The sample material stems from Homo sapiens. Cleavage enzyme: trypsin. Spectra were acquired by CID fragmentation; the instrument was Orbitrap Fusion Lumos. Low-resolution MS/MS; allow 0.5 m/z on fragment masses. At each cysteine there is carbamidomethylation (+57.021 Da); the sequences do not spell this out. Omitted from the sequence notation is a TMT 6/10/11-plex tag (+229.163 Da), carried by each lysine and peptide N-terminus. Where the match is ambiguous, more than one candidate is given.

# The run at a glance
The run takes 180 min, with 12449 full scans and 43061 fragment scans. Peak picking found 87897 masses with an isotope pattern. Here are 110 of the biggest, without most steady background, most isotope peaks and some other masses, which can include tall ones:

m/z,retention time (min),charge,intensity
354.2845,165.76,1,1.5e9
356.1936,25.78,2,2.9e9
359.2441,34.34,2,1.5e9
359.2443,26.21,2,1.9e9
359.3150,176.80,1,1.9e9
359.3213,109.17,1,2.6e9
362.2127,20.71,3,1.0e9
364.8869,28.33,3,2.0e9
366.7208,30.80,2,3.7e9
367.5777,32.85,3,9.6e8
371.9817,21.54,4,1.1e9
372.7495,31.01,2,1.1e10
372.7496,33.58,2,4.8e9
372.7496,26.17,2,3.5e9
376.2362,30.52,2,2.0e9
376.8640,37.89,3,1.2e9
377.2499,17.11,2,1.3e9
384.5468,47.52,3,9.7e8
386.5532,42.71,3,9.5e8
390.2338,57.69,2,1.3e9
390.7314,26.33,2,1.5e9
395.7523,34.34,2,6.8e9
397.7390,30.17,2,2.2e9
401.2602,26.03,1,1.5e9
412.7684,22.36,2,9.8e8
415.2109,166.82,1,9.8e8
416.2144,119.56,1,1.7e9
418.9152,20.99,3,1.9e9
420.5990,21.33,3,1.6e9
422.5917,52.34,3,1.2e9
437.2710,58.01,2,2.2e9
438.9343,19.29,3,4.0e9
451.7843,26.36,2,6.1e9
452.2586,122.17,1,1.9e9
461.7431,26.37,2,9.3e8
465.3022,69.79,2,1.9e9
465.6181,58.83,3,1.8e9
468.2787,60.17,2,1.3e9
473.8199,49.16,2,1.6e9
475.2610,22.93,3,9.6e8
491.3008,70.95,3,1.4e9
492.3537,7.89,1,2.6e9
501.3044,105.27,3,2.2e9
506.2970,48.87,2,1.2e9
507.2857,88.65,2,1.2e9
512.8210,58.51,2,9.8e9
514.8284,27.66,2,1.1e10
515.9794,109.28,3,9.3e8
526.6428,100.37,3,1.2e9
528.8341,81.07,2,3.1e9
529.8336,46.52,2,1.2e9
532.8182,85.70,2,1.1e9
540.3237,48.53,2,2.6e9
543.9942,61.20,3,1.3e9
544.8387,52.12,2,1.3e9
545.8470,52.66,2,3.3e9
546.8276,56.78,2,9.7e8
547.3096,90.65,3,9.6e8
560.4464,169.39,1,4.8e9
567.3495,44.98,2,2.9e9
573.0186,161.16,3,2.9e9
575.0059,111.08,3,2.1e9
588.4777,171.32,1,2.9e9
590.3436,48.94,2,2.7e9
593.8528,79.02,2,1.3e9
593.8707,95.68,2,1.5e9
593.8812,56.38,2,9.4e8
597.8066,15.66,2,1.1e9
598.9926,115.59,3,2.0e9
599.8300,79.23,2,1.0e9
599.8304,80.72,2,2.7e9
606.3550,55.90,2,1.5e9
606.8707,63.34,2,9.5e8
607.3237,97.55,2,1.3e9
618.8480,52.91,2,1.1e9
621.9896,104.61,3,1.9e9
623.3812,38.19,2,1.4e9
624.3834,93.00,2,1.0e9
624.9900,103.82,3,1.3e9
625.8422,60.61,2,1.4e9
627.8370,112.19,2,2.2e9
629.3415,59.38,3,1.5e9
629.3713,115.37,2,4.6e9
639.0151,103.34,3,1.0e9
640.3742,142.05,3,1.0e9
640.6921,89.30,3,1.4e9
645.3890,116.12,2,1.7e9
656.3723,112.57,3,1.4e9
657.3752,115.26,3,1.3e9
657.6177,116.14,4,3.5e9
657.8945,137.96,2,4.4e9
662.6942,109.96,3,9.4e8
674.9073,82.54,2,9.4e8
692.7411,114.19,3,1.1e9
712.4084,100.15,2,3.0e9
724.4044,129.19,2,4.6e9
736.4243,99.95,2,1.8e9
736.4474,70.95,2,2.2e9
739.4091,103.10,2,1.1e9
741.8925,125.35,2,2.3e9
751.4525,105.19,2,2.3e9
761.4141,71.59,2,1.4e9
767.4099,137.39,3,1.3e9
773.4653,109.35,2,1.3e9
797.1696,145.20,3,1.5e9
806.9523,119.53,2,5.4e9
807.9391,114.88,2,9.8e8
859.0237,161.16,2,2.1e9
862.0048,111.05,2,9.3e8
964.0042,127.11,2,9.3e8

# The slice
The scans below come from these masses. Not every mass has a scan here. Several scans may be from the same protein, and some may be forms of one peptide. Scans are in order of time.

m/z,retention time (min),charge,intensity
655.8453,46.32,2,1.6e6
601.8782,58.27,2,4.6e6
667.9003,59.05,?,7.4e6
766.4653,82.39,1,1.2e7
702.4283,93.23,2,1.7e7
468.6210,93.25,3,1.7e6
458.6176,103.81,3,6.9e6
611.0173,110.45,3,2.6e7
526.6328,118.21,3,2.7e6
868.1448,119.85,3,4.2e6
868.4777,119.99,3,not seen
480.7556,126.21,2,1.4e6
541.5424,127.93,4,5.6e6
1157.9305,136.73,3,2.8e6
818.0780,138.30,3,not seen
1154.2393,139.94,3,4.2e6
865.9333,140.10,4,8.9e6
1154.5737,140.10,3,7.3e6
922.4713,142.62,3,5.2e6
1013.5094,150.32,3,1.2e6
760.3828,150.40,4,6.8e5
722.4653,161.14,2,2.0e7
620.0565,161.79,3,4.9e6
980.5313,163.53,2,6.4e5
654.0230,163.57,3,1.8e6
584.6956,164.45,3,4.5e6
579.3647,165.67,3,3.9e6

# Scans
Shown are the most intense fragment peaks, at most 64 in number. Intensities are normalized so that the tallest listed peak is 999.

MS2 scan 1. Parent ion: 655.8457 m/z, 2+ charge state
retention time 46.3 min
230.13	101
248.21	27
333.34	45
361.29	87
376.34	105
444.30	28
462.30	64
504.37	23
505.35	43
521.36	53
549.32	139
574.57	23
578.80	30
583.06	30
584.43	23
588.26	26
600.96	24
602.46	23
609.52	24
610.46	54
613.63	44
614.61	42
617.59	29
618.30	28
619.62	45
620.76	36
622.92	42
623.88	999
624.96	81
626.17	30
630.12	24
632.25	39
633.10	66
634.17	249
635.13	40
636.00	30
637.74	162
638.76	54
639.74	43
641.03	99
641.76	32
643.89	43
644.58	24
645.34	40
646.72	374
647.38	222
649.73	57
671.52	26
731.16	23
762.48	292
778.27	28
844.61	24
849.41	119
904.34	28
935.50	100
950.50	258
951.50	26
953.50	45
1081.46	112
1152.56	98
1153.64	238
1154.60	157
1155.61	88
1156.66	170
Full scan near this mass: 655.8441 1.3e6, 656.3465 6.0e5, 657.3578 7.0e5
Fragment ions: 376.34 [y1 +K], 505.35 [y2 +E], 762.48 [y4 +PC], 849.41 [y5 +S], 950.50 [y6 +T], 361.29 [b1 +M], 462.30 [b2 +T], 549.32 [b3 +S], 935.50 [b6 +PCE], 444.30 [b2-H2O], 333.34 [a1], 521.36 [a3], 646.72 [precursor-H2O(2+)], 951.50 [y6 iso1]
Interpretation: MTSPCEK - almost certain, 99%

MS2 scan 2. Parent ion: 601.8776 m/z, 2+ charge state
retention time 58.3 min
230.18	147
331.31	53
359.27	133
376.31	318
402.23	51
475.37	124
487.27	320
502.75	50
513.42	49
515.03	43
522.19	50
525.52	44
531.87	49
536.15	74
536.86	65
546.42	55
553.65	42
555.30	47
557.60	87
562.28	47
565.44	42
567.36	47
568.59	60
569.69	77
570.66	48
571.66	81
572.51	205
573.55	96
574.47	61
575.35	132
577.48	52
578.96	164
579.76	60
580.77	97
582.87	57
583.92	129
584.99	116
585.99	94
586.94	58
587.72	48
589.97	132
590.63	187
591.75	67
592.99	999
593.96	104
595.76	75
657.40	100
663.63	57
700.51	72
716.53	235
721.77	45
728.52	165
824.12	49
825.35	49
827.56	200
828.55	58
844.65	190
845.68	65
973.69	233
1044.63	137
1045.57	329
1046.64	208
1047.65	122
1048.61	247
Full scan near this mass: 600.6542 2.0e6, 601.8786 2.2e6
Fragment ions: 376.31 [y1 +K], 475.37 [y2 +V], 546.42 [y3 +A], 716.53 [y5 +LG], 844.65 [y6 +Q], 359.27 [b1 +E], 487.27 [b2 +Q], 657.40 [b4 +LG], 728.52 [b5 +A], 827.56 [b6 +V], 331.31 [a1], 572.51 [a3], 700.51 [a5], 592.99 [precursor-H2O(2+)], 828.55 [b6 iso1], 845.68 [y6 iso1]
Interpretation: EQLGAVK - about even, 60%

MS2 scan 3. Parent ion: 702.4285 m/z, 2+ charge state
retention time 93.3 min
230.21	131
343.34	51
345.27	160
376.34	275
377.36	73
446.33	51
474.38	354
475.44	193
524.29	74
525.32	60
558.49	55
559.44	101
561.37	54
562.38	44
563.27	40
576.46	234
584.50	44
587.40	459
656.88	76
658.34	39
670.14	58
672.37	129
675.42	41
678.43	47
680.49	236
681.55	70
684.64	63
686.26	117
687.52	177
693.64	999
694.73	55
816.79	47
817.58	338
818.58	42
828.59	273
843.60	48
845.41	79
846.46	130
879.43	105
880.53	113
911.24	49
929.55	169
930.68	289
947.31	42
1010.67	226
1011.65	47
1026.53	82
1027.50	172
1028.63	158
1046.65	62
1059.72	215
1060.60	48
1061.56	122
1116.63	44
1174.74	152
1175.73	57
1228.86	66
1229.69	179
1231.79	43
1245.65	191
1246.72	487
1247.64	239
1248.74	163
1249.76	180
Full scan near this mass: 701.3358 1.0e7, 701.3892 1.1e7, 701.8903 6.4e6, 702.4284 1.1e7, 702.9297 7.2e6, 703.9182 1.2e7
Fragment ions: 376.34 [y1 +K], 475.44 [y2 +V], 576.46 [y3 +T], 817.58 [y5 +LQ], 930.68 [y6 +I], 1059.72 [y7 +E], 345.27 [b1 +D], 474.38 [b2 +E], 587.40 [b3 +I], 828.59 [b5 +LQ], 929.55 [b6 +T], 558.49 [y3-H2O], 687.52 [y4-NH3], 1010.67 [b7-H2O], 446.33 [a2], 559.44 [a3 or y3-NH3], 693.64 [precursor-H2O(2+)], 377.36 [y1 iso1], 818.58 [y5 iso1], 1060.60 [y7 iso1]
Interpretation: DEILQTVK - almost certain, 99%

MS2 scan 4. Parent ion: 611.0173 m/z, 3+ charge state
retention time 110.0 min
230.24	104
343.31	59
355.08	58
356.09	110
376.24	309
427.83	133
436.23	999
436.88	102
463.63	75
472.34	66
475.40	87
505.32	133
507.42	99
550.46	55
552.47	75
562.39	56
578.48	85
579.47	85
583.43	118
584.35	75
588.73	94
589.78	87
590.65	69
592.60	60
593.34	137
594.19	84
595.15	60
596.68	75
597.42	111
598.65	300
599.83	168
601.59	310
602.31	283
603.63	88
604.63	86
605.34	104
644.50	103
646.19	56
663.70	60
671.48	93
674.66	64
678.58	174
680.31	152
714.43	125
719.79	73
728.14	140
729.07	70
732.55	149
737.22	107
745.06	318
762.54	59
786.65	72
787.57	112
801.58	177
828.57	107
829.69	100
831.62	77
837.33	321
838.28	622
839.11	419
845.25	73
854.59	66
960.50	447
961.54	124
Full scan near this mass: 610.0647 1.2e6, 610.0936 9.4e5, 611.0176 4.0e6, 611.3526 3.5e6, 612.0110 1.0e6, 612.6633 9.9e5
Fragment ions: 376.24 [y1 +K], 505.32 [y2 +E], 436.23 [y5(2+) +PLR], 550.46 [y7(2+) +VE], 680.31 [y9(2+) +EM], 745.06 [y10(2+) +E], 343.31 [b1 +I], 472.34 [b2 +E], 960.50 [b6], 854.59 [y5-NH3], 671.48 [y9-H2O(2+)], 583.43 [b3-H2O], 714.43 [b4-H2O], 605.34 [precursor-H2O(3+)], 961.54 [b6 iso1]
Interpretation: IEEMVEPLREK - almost certain, 99%

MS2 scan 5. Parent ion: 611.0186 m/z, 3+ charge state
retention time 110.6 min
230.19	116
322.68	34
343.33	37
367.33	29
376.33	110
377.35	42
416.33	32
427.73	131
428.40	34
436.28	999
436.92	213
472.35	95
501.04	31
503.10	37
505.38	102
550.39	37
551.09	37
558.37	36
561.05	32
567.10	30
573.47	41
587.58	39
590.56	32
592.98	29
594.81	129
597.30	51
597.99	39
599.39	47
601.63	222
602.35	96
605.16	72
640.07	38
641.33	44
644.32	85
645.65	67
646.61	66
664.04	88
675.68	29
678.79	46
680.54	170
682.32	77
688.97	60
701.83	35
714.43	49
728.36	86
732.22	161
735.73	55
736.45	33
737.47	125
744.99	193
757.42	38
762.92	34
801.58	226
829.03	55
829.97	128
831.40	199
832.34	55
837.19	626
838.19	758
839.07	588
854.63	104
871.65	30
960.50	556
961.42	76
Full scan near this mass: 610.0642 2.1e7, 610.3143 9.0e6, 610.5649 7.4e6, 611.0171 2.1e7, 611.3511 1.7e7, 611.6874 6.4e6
Same precursor as scan 4. Shared peaks include that scan's b2, b6, y1, y2, y5(2+), y7(2+), y9(2+) and y10(2+).
Fragment ions: 376.33 [y1 +K], 505.38 [y2 +E], 871.65 [y5 +PLR], 436.28 [y5(2+)], 501.04 [y6(2+) +E], 550.39 [y7(2+) +V], 680.54 [y9(2+) +EM], 744.99 [y10(2+) +E], 343.33 [b1 +I], 472.35 [b2 +E], 831.40 [b5 +EMV], 416.33 [b5(2+)], 960.50 [b6 +E], 664.04 [b9(2+) +PLR], 728.36 [b10(2+) +E], 714.43 [b4-H2O], 573.47 [a3], 832.34 [b5 iso1], 961.42 [b6 iso1]
Interpretation: IEEMVEPLREK - almost certain, 99%

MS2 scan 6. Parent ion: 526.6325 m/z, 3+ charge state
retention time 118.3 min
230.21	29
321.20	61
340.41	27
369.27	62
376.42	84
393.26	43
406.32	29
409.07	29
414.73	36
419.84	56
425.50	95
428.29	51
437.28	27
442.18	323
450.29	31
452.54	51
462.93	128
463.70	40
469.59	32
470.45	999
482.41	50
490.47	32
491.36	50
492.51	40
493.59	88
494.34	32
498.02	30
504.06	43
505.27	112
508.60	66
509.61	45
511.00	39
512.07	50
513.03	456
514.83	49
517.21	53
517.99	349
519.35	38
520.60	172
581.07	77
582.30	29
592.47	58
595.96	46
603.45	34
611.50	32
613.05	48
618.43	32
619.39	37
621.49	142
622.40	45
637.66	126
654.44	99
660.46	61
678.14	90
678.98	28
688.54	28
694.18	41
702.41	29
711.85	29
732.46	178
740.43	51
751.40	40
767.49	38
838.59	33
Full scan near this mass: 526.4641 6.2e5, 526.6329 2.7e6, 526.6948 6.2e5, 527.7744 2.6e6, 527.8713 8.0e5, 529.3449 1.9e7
Fragment ions: 369.27 [y3 +GHR], 482.41 [y4 +L], 740.43 [y6 +EE], 462.93 [y8(2+) +LA], 654.44 [b4], 767.49 [b5 +L], 838.59 [b6 +A]
Interpretation: LPVDLAEELGHR - highly likely, 90%

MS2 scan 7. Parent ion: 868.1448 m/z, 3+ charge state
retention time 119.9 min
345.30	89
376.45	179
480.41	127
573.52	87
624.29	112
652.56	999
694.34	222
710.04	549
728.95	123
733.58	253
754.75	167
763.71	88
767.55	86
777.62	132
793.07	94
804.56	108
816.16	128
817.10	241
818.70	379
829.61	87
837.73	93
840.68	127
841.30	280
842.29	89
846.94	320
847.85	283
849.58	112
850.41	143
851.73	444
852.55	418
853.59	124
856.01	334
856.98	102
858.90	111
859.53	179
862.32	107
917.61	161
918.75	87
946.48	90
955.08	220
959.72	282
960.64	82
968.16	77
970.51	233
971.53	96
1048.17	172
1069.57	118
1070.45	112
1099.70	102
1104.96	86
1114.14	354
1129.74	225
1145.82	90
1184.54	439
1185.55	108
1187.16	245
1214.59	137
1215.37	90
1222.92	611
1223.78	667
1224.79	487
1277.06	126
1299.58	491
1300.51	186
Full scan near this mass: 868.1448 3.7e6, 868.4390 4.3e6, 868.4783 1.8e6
Fragment ions: 376.45 [y1 +K], 733.58 [y2 +K], 959.72 [y4 +LL], 1145.82 [y6 +SV], 573.52 [y6(2+)], 652.56 [y8(2+) +GT], 710.04 [y9(2+) +D], 767.55 [y10(2+) +D], 817.10 [y11(2+) +V], 955.08 [y13(2+) +FE], 1048.17 [y15(2+) +GE], 1129.74 [y16(2+) +Y], 345.30 [b1 +D], 694.34 [b4 +YGE], 970.51 [b6 +FE], 1069.57 [b7 +V], 1184.54 [b8 +D], 1299.58 [b9 +D], 1114.14 [b16(2+)], 829.61 [y3-NH3], 480.41 [y4(2+) or a2], 862.32 [precursor-H2O(3+)], 960.64 [y4 iso1], 971.53 [b6 iso1], 1185.55 [b8 iso1], 1300.51 [b9 iso1]
Interpretation: DYGEFEVDDGTSVLLKK - almost certain, 99%

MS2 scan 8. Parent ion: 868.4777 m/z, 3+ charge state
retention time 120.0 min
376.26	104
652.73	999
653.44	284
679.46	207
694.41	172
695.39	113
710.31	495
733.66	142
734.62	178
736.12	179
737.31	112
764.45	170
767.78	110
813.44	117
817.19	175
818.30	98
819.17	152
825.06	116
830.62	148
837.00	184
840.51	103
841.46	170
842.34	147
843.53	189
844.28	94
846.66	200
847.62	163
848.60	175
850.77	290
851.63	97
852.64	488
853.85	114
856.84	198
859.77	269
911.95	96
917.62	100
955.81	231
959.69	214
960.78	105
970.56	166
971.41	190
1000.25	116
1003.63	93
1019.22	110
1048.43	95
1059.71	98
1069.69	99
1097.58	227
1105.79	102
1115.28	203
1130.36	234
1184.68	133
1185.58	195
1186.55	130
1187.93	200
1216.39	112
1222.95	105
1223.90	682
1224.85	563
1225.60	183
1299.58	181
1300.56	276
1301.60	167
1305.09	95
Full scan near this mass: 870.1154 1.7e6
Fragment ions: 376.26 [y1 +K], 733.66 [y2 +K], 846.66 [y3 +L], 959.69 [y4 +L], 652.73 [y8(2+)], 710.31 [y9(2+) +D], 767.78 [y10(2+) +D], 817.19 [y11(2+) +V], 1048.43 [y15(2+)], 694.41 [b4], 841.46 [b5 +F], 970.56 [b6 +E], 1069.69 [b7 +V], 1184.68 [b8 +D], 1299.58 [b9 +D], 813.44 [b13-H2O(2+) or a5], 960.78 [y4 iso1]
Interpretation: DYGEFEVDDGTSVLLKK isolated at M+1 - almost certain, 99%

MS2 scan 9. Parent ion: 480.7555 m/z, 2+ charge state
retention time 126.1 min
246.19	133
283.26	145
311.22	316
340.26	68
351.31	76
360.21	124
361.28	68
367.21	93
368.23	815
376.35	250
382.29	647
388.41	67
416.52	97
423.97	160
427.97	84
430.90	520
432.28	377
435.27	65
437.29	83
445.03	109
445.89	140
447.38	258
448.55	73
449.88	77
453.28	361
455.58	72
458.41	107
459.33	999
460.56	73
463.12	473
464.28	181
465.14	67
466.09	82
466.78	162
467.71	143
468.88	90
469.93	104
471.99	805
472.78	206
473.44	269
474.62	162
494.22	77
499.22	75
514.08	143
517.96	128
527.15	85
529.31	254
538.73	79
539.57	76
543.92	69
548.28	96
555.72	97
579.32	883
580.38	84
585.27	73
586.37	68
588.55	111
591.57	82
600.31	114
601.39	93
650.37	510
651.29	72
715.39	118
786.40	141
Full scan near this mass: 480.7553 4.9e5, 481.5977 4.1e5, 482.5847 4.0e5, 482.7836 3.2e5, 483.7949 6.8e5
Fragment ions: none
Interpretation: unidentified

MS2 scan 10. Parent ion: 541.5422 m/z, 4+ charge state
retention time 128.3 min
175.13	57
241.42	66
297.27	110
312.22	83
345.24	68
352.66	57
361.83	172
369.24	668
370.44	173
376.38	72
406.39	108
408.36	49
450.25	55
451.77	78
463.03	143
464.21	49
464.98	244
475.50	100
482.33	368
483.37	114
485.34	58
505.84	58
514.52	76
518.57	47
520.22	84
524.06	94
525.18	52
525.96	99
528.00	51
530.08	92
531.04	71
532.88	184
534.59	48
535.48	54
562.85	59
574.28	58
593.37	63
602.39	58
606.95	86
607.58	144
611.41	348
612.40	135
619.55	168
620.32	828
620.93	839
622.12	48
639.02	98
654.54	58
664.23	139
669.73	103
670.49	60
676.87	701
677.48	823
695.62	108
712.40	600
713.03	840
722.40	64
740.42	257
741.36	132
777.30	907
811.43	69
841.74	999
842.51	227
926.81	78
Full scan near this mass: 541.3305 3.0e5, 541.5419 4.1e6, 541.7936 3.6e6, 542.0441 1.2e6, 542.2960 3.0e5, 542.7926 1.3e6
Against scan 6, this peptide measures about 585.26 Da heavier. Shared peaks include scan 6's y3, y4, y6 and y8(2+).
Fragment ions: 175.13 [y1 +R], 312.22 [y2 +H], 369.24 [y3 +G], 482.33 [y4 +L], 611.41 [y5 +E], 740.42 [y6 +E], 811.43 [y7 +A], 406.39 [y7(2+)], 463.03 [y8(2+) +L], 520.22 [y9(2+) +D], 345.24 [b1 +D], 602.39 [b3 +AW], 408.36 [b5(2+) +GR], 464.98 [b6(2+) +L], 562.85 [b8(2+) +PV], 620.32 [b9(2+) +D], 676.87 [b10(2+) +L], 712.40 [b11(2+) +A], 777.30 [b12(2+) +E], 841.74 [b13(2+) +E], 926.81 [b15(2+) +LG], 593.37 [y5-H2O], 722.40 [y6-H2O], 574.28 [a3], 370.44 [y3 iso1], 483.37 [y4 iso1], 612.40 [y5 iso1], 741.36 [y6 iso1]
Interpretation: DAWGRLPVDLAEELGHR - almost certain, 99%

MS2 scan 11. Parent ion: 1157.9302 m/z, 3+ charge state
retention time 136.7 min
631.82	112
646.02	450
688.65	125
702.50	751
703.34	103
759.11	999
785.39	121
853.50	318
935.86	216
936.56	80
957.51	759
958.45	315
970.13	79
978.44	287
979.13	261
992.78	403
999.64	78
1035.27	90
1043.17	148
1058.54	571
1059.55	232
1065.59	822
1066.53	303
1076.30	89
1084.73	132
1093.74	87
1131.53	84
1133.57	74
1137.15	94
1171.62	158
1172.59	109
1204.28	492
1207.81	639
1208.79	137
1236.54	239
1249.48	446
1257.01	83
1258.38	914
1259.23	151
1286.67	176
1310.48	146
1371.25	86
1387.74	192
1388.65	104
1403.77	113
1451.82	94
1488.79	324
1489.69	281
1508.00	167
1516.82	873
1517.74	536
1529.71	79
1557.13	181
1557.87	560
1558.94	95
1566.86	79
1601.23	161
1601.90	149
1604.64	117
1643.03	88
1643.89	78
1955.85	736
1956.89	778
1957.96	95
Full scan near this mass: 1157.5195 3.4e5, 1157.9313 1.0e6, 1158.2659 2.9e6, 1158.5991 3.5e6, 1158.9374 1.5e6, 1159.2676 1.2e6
Fragment ions: 957.51 [y8], 1058.54 [y9 +T], 1171.62 [y10 +I], 1286.67 [y11 +D], 1387.74 [y12 +T], 1488.79 [y13 +T], 1601.90 [y14 +I], 1955.85 [y17 +PEQ], 978.44 [y17(2+)], 1035.27 [y18(2+) +I], 1204.28 [y21(2+) +PQL], 1310.48 [y23(2+) +PD], 853.50 [b5], 1065.59 [b7 +PD], 646.02 [b9(2+) +PQ], 1403.77 [b10 +L], 702.50 [b10(2+)], 1516.82 [b11 +I], 759.11 [b11(2+)], 935.86 [b14(2+) +PEQ], 992.78 [b15(2+) +I], 1043.17 [b16(2+) +T], 1093.74 [b17(2+) +T], 1207.81 [b19(2+) +DI], 1258.38 [b20(2+) +T], 1371.25 [b22(2+) +PE], 1508.00 [b24(2+) +CL], 1557.13 [b25(2+) +V], 1601.23 [b26(2+) +S], 1084.73 [b17-H2O(2+)], 958.45 [y8 iso1], 1059.55 [y9 iso1], 1066.53 [b7 iso1], 1172.59 [y10 iso1], 1388.65 [y12 iso1], 1489.69 [y13 iso1], 1517.74 [b11 iso1], 1956.89 [y17 iso1]
Interpretation: MQHLNPDPQLIPEQITTDITPECLVSPR - almost certain, 99%

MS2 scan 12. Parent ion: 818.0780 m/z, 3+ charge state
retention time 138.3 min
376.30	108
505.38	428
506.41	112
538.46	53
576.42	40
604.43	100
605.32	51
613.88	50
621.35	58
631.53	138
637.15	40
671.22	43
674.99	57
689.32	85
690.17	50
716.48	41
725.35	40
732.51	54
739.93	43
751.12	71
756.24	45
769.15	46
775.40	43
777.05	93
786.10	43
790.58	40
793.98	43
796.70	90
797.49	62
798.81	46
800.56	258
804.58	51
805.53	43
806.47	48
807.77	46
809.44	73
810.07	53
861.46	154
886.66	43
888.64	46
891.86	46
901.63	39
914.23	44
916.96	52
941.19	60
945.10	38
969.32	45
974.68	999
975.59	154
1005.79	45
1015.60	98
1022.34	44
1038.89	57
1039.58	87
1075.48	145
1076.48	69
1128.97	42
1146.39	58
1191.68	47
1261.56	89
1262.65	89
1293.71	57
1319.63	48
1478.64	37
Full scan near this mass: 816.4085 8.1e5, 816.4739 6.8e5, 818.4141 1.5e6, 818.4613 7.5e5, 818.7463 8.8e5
Fragment ions: 376.30 [y1 +K], 505.38 [y2 +E], 604.43 [y3 +V], 732.51 [y4 +Q], 861.46 [y5 +E], 1191.68 [y8 +GCL], 689.32 [y9(2+) +W], 775.40 [b5], 1075.48 [b8 +NN[+0.9840]A], 538.46 [b8(2+)], 1261.56 [b9 +W], 631.53 [b9(2+)], 1478.64 [b11 +GC], 739.93 [b11(2+)], 796.70 [b12(2+) +L], 974.68 [y6 or b15(2+)], 506.41 [y2 iso1], 605.32 [y3 iso1], 1076.48 [b8 iso1]
Interpretation: MVSDINN[+0.9840]AWGCLEQVEK - about even, 50%; MVSDIN[+0.9840]NAWGCLEQVEK - about even, 45%

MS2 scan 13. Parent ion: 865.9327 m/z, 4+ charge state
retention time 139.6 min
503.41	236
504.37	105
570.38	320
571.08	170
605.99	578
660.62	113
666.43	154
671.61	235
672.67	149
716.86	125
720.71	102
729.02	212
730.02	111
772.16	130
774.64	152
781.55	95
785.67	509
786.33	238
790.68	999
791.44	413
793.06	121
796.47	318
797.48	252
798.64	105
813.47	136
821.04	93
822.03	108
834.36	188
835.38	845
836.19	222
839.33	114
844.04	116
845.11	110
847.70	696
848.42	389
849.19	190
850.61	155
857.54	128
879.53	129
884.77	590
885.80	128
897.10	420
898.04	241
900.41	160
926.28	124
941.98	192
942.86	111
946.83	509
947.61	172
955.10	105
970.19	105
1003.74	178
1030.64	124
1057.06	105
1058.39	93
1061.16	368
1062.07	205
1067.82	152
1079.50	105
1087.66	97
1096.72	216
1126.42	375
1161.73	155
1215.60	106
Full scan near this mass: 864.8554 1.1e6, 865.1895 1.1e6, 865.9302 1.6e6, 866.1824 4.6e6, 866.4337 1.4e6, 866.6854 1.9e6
Fragment ions: 666.43 [y5], 813.47 [y6 +F], 900.41 [y7 +S], 1215.60 [y10 +GEE], 790.68 [y14(2+)], 847.70 [y15(2+) +N], 897.10 [y16(2+) +V], 946.83 [y17(2+) +V], 1126.42 [y20(2+) +MDI], 1161.73 [y21(2+) +A], 503.41 [b2 +LC], 796.47 [b5 +PPV], 884.77 [b15(2+)], 504.37 [b2 iso1]
Interpretation: LCPPVSGQAAMDIVVNPPVAGEESFEQFSR - highly likely, 90%

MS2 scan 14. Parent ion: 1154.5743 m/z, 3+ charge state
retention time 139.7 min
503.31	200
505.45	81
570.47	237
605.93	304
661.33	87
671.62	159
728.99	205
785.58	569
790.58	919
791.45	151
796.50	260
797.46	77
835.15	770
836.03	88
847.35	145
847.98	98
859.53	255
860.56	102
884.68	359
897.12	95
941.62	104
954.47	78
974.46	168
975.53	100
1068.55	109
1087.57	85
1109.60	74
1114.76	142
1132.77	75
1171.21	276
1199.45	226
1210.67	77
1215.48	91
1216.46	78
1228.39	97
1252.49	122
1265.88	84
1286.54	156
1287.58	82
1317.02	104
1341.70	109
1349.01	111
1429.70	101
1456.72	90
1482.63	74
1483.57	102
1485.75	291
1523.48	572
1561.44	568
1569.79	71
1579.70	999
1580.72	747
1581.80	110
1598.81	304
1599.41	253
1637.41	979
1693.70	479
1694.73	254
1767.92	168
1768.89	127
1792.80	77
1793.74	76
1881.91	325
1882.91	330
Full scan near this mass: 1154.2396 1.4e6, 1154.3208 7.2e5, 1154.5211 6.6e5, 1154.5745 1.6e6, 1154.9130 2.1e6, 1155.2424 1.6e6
Fragment ions: 1215.48 [y10], 1286.54 [y11 +A], 1482.63 [y13 +PV], 1579.70 [y14 +P], 790.58 [y14(2+)], 1693.70 [y15 +N], 847.35 [y15(2+)], 1792.80 [y16 +V], 897.12 [y16(2+)], 503.31 [b2 +LC], 796.50 [b5 +PPV], 1068.55 [b8 +SGQ], 570.47 [b9(2+) +A], 1210.67 [b10 +A], 605.93 [b10(2+)], 1341.70 [b11 +M], 1456.72 [b12 +D], 728.99 [b12(2+)], 1569.79 [b13 +I], 785.58 [b13(2+)], 835.15 [b14(2+) +V], 1767.92 [b15 +V], 884.68 [b15(2+)], 1881.91 [b16 +N], 941.62 [b16(2+)], 1114.76 [b20-H2O(2+)], 797.46 [b5 iso1], 1216.46 [y10 iso1], 1287.58 [y11 iso1], 1580.72 [y14 iso1], 1694.73 [y15 iso1], 1768.89 [b15 iso1], 1793.74 [y16 iso1], 1882.91 [b16 iso1]
Interpretation: LCPPVSGQAAMDIVVNPPVAGEESFEQFSR isolated at M+1 - highly likely, 90%

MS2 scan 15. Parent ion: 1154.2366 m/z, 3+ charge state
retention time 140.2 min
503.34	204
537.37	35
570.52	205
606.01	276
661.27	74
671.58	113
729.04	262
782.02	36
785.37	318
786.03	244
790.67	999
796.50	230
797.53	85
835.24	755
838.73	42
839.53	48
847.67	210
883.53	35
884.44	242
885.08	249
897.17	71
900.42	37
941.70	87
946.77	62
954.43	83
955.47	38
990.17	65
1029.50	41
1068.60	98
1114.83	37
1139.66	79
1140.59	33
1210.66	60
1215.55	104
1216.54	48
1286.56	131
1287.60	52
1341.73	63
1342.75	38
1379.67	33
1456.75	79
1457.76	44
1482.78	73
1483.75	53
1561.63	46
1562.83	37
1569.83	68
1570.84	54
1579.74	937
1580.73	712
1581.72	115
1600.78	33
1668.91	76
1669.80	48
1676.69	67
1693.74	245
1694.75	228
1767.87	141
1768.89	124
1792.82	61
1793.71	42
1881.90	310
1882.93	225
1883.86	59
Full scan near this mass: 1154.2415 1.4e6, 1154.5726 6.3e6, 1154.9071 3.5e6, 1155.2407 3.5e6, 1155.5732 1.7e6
The same neutral mass as scan 13, in a different charge state. The peaks in common include that scan's b2, b5, b15(2+), y7, y10, y14(2+), y15(2+) and y16(2+).
Fragment ions: 537.37 [y4], 900.42 [y7 +SFE], 1029.50 [y8 +E], 1215.55 [y10 +GE], 1286.56 [y11 +A], 1482.78 [y13 +PV], 1579.74 [y14 +P], 790.67 [y14(2+)], 1693.74 [y15 +N], 847.67 [y15(2+)], 1792.82 [y16 +V], 897.17 [y16(2+)], 503.34 [b2 +LC], 796.50 [b5 +PPV], 883.53 [b6 +S], 1068.60 [b8 +GQ], 1139.66 [b9 +A], 570.52 [b9(2+)], 1210.66 [b10 +A], 606.01 [b10(2+)], 1341.73 [b11 +M], 671.58 [b11(2+)], 1456.75 [b12 +D], 729.04 [b12(2+)], 1569.83 [b13 +I], 785.37 [b13(2+)], 1668.91 [b14 +V], 835.24 [b14(2+)], 1767.87 [b15 +V], 884.44 [b15(2+)], 1881.90 [b16 +N], 941.70 [b16(2+)], 990.17 [b17(2+) +P], 1561.63 [y14-H2O], 1114.83 [b20-H2O(2+)], 797.53 [b5 iso1], 1287.60 [y11 iso1], 1342.75 [b11 iso1], 1457.76 [b12 iso1], 1483.75 [y13 iso1], 1570.84 [b13 iso1], 1580.73 [y14 iso1], 1669.80 [b14 iso1], 1694.75 [y15 iso1], 1768.89 [b15 iso1], 1793.71 [y16 iso1], 1882.93 [b16 iso1]
Interpretation: LCPPVSGQAAMDIVVNPPVAGEESFEQFSR - almost certain, 99%

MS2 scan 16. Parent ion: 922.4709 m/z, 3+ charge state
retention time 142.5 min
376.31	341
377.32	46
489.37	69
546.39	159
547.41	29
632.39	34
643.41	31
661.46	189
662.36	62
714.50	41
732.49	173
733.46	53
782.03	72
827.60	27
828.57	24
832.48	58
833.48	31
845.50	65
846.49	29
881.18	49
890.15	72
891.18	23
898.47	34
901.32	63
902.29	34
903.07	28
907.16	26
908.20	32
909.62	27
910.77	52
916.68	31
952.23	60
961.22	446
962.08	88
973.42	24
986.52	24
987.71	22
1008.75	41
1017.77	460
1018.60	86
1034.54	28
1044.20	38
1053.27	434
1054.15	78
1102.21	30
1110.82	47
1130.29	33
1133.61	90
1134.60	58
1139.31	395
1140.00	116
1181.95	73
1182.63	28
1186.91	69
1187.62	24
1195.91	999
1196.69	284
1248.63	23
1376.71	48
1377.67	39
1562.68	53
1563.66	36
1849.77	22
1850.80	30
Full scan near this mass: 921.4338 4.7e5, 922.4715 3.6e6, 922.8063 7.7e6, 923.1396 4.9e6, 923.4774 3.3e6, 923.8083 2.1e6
Fragment ions: 376.31 [y1 +K], 489.37 [y2 +I], 546.39 [y3 +G], 661.46 [y4 +D], 732.49 [y5 +A], 845.50 [y6 +L], 632.39 [b3 +TDW], 832.48 [b5 +SL], 1034.54 [b7 +SD], 1133.61 [b8 +V], 1248.63 [b9 +D], 1376.71 [b10 +Q], 1562.68 [b11 +W], 782.03 [b11(2+)], 890.15 [b13(2+) +DT], 1849.77 [b14 +A], 961.22 [b15(2+) +A], 1017.77 [b16(2+) +L], 1053.27 [b17(2+) +A], 1139.31 [b19(2+) +DG], 1195.91 [b20(2+) +I], 643.41 [y4-H2O], 714.50 [y5-H2O], 827.60 [y6-H2O], 1044.20 [b17-H2O(2+)], 377.32 [y1 iso1], 547.41 [y3 iso1], 662.36 [y4 iso1], 733.46 [y5 iso1], 833.48 [b5 iso1], 846.49 [y6 iso1], 1134.60 [b8 iso1], 1377.67 [b10 iso1], 1563.66 [b11 iso1], 1850.80 [b14 iso1]
Interpretation: TDWSLSDVDQWDTAALADGIK - almost certain, 99%

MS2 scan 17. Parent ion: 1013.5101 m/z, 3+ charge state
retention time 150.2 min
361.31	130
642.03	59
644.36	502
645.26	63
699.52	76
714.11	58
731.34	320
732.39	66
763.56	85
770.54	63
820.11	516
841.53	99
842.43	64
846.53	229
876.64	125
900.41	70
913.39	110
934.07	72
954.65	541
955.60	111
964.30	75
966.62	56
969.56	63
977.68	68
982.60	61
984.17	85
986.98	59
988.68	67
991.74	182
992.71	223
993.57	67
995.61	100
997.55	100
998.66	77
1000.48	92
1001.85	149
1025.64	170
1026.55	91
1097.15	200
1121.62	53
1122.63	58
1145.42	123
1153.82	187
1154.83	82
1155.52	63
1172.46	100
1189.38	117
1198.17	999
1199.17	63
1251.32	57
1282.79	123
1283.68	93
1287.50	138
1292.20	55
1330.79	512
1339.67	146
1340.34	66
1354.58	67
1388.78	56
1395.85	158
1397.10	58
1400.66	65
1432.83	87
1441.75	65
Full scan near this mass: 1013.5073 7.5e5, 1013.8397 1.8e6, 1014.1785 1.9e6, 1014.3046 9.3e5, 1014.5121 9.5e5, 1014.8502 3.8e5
Fragment ions: 361.31 [y3 +N[+0.9840]AR], 644.36 [y6 +PSV], 731.34 [y7 +S], 846.53 [y8 +D], 1172.46 [y10 +YY], 1287.50 [y11 +D], 1400.66 [y12 +L], 699.52 [b4], 770.54 [b5 +A], 841.53 [b6 +A], 954.65 [b7 +I], 1025.64 [b8 +A], 1153.82 [b9 +Q], 1282.79 [b10 +E], 1395.85 [b11 +L], 820.11 [b13(2+) +NE], 876.64 [b14(2+) +L], 934.07 [b15(2+) +D], 1097.15 [b17(2+) +YY], 1198.17 [b19(2+) +DS], 1339.67 [b22(2+) +PSV], 1432.83 [b24(2+) +N[+0.9840]A], 1155.52 [y10-NH3], 1189.38 [b19-H2O(2+)], 1330.79 [b22-H2O(2+)], 645.26 [y6 iso1], 732.39 [y7 iso1], 842.43 [b6 iso1], 955.60 [b7 iso1], 1026.55 [b8 iso1], 1283.68 [b10 iso1]
Interpretation: VEQIAAIAQELNELDYYDSPSVN[+0.9840]AR - highly likely, 95%

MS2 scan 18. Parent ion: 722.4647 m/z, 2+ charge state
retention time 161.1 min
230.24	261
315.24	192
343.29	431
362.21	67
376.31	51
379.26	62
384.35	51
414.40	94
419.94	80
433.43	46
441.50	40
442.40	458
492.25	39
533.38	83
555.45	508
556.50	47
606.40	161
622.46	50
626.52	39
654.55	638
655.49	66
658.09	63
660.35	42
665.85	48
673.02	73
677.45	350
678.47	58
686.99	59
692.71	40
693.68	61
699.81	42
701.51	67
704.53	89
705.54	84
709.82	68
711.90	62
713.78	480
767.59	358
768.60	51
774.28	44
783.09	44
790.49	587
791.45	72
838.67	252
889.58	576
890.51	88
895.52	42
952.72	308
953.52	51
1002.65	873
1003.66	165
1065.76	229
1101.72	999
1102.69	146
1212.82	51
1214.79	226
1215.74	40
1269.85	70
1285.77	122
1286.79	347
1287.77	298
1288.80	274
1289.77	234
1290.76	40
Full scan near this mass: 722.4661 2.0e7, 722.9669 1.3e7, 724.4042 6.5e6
Fragment ions: 379.26 [y3 +FGR], 492.25 [y4 +L], 606.40 [y5 +N], 677.45 [y6 +A], 790.49 [y7 +L], 889.58 [y8 +V], 1002.65 [y9 +L], 1101.72 [y10 +V], 343.29 [b1 +L], 442.40 [b2 +V], 555.45 [b3 +L], 654.55 [b4 +V], 767.59 [b5 +L], 838.67 [b6 +A], 952.72 [b7 +N], 1065.76 [b8 +L], 1212.82 [b9 +F], 1269.85 [b10 +G], 362.21 [y3-NH3], 660.35 [y6-NH3], 315.24 [a1], 414.40 [a2], 626.52 [a4], 713.78 [precursor-H2O(2+)], 556.50 [b3 iso1], 655.49 [b4 iso1], 678.47 [y6 iso1], 768.60 [b5 iso1], 791.45 [y7 iso1], 890.51 [y8 iso1], 953.52 [b7 iso1], 1003.66 [y9 iso1], 1102.69 [y10 iso1]
Interpretation: LVLVLANLFGR - almost certain, 99%

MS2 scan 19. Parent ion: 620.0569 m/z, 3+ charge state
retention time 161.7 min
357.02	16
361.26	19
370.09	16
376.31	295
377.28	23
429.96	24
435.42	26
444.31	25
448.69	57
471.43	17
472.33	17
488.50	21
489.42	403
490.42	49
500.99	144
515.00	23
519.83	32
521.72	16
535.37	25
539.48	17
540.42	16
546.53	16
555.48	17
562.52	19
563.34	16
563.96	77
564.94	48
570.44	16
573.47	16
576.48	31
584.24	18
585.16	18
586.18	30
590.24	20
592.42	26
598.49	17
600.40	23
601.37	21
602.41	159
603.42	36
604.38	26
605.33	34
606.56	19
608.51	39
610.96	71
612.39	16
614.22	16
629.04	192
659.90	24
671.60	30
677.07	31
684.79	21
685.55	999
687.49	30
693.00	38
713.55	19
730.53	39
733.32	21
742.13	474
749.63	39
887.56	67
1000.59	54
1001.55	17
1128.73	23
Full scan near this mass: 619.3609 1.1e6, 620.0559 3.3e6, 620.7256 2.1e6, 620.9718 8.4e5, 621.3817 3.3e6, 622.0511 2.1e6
Fragment ions: 376.31 [y1 +K], 489.42 [y2 +L], 602.41 [y3 +L], 730.53 [y4 +Q], 429.96 [y5(2+) +Q], 600.40 [b3 +WAL], 687.49 [b4 +S], 887.56 [b6 +SL], 444.31 [b6(2+)], 1000.59 [b7 +L], 500.99 [b7(2+)], 1128.73 [b8 +Q], 629.04 [b9(2+) +Q], 685.55 [b10(2+) +L], 742.13 [b11(2+) +L], 377.28 [y1 iso1], 490.42 [y2 iso1], 603.42 [y3 iso1], 1001.55 [b7 iso1]
Interpretation: WALSSLLQQLLK - almost certain, 99%

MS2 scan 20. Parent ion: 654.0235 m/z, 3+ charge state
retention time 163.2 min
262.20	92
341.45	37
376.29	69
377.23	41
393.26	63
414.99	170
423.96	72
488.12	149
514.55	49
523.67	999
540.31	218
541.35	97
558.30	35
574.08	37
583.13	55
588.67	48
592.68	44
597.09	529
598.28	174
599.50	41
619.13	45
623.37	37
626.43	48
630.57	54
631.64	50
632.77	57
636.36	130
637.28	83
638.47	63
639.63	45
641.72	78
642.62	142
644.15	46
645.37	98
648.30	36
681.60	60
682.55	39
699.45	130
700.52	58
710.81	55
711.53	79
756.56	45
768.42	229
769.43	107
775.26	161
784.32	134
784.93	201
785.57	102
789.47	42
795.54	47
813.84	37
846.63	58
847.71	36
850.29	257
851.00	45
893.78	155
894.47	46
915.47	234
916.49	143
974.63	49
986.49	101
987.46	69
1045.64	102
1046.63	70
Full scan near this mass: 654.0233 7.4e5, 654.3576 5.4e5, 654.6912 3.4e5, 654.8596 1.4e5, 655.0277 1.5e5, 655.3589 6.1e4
Fragment ions: 262.20 [y2 +SR], 393.26 [y3 +M], 540.31 [y4 +F], 768.42 [y6 +ID], 915.47 [y7 +F], 986.49 [y8 +A], 699.45 [b5], 846.63 [b6 +F], 974.63 [b7 +Q], 488.12 [b7(2+)], 1045.64 [b8 +A], 523.67 [b8(2+)], 597.09 [b9(2+) +F], 784.93 [b12(2+) +IDF], 850.29 [b13(2+) +M], 893.78 [b14(2+) +S], 541.35 [y4 iso1], 700.52 [b5 iso1], 769.43 [y6 iso1], 847.71 [b6 iso1], 916.49 [y7 iso1], 987.46 [y8 iso1], 1046.63 [b8 iso1]
Interpretation: LGVVTFQAFIDFMSR - almost certain, 99%

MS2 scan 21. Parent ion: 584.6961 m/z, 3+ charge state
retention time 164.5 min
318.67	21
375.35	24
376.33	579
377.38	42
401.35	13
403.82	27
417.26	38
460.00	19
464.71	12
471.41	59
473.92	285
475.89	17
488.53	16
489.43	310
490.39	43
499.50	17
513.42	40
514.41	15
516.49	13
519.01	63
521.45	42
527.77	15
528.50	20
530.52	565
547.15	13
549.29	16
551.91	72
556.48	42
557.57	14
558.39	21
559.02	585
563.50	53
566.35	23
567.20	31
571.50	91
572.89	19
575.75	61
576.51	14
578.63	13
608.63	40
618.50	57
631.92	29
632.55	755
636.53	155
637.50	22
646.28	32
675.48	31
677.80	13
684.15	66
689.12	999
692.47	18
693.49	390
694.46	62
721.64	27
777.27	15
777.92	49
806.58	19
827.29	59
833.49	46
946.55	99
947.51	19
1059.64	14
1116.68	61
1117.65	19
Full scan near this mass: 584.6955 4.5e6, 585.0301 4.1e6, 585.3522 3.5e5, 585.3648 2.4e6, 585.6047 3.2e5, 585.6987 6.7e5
Fragment ions: 376.33 [y1 +K], 489.43 [y2 +L], 636.53 [y3 +F], 693.49 [y4 +G], 806.58 [y5 +L], 403.82 [y5(2+)], 833.49 [b5], 417.26 [b5(2+)], 946.55 [b6 +L], 473.92 [b6(2+)], 1059.64 [b7 +L], 530.52 [b7(2+)], 1116.68 [b8 +G], 559.02 [b8(2+)], 632.55 [b9(2+) +F], 689.12 [b10(2+) +L], 471.41 [y2-H2O], 618.50 [y3-H2O], 675.48 [y4-H2O], 521.45 [b7-H2O(2+)], 377.38 [y1 iso1], 490.39 [y2 iso1], 637.50 [y3 iso1], 694.46 [y4 iso1], 947.51 [b6 iso1], 1117.65 [b8 iso1]
Interpretation: TILEM[+15.9949]LLGFLK - almost certain, 99%

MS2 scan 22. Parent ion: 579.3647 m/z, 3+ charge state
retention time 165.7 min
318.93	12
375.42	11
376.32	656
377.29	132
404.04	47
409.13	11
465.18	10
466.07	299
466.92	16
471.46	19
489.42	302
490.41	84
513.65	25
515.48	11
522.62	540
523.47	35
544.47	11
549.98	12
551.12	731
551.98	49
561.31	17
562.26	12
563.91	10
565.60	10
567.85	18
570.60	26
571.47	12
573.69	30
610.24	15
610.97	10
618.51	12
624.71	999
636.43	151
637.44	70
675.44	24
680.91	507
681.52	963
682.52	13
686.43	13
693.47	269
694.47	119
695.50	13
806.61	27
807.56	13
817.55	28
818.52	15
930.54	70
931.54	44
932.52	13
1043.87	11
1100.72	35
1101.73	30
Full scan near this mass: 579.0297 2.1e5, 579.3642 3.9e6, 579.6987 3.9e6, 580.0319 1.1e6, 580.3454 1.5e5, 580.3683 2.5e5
Against scan 21, this peptide measures about 15.99 Da lighter. Recurring here: scan 21's y1, y2, y3, y4, y5 and y5(2+). Shifted by that mass, divided by the ion's charge: scan 21's b5 to 817.55, b6 to 930.54, b6(2+) to 466.07, b7(2+) to 522.62, b8 to 1100.72.
Fragment ions: 376.32 [y1 +K], 489.42 [y2 +L], 636.43 [y3 +F], 693.47 [y4 +G], 806.61 [y5 +L], 404.04 [y5(2+)], 817.55 [b5], 930.54 [b6 +L], 466.07 [b6(2+)], 522.62 [b7(2+) +L], 1100.72 [b8 +G], 551.12 [b8(2+)], 624.71 [b9(2+) +F], 680.91 [b10(2+) +L], 675.44 [y4-H2O], 573.69 [precursor-H2O(3+)], 377.29 [y1 iso1], 490.41 [y2 iso1], 637.44 [y3 iso1], 694.47 [y4 iso1], 807.56 [y5 iso1], 818.52 [b5 iso1], 931.54 [b6 iso1], 1101.73 [b8 iso1]
Interpretation: TILEMLLGFLK - almost certain, 99%

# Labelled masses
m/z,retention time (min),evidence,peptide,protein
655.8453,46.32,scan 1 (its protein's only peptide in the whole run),MTSPCEK,EVI5 (rests on one peptide)
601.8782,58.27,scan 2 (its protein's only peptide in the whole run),EQLGAVK (uncertain),"ARHGAP10, if the peptide is right (rests on one peptide)"
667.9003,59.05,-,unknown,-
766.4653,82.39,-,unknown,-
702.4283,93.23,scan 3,DEILQTVK,LRSAM1
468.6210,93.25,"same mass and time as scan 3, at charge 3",DEILQTVK,LRSAM1
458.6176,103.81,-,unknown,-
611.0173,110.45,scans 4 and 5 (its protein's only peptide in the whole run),IEEMVEPLREK,UXS1 (rests on one peptide)
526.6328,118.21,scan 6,LPVDLAEELGHR,CDKN2A
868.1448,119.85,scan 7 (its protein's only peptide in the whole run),DYGEFEVDDGTSVLLKK,GINS1 (rests on one peptide)
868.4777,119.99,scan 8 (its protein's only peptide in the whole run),DYGEFEVDDGTSVLLKK isolated at M+1,GINS1 (rests on one peptide)
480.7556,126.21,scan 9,unknown,-
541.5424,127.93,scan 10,DAWGRLPVDLAEELGHR,CDKN2A
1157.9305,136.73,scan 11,MQHLNPDPQLIPEQITTDITPECLVSPR,FERMT2
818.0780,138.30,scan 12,MVSDINN[+0.9840]AWGCLEQVEK (site uncertain),ACTN1
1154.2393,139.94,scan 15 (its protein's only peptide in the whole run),LCPPVSGQAAMDIVVNPPVAGEESFEQFSR,GPT2 (rests on one peptide)
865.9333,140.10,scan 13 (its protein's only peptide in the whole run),LCPPVSGQAAMDIVVNPPVAGEESFEQFSR,GPT2 (rests on one peptide)
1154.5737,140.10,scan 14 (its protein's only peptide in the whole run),LCPPVSGQAAMDIVVNPPVAGEESFEQFSR isolated at M+1,GPT2 (rests on one peptide)
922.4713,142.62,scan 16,TDWSLSDVDQWDTAALADGIK,PIK3R2
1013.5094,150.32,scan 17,VEQIAAIAQELNELDYYDSPSVN[+0.9840]AR,ACTN1
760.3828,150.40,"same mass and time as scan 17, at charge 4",VEQIAAIAQELNELDYYDSPSVN[+0.9840]AR,ACTN1
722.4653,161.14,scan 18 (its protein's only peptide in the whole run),LVLVLANLFGR,DDX60L (rests on one peptide)
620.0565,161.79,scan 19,WALSSLLQQLLK,LRSAM1
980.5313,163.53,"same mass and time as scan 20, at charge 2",LGVVTFQAFIDFMSR,ACTN1
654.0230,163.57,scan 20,LGVVTFQAFIDFMSR,ACTN1
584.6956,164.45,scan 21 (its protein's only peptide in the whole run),TILEM[+15.9949]LLGFLK,MMS19 (rests on one peptide)
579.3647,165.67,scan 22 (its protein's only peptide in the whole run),TILEMLLGFLK,MMS19 (rests on one peptide)

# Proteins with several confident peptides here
- Scans 3 and 19: 2 peptides of E3 ubiquitin-protein ligase LRSAM1 (LRSAM1, Q6UWE0). These scans cover residues 293-300 and 509-520 of its 723 residues.
- Scans 6 and 10: 2 peptides of Cyclin-dependent kinase inhibitor 2A (CDKN2A, P42771). These scans cover residues 108-124 of its 156 residues.
- Scans 12, 17 and 20: 3 peptides of Alpha-actinin-1 (ACTN1, P12814). These scans cover residues 360-376, 451-475 and 804-818 of its 892 residues.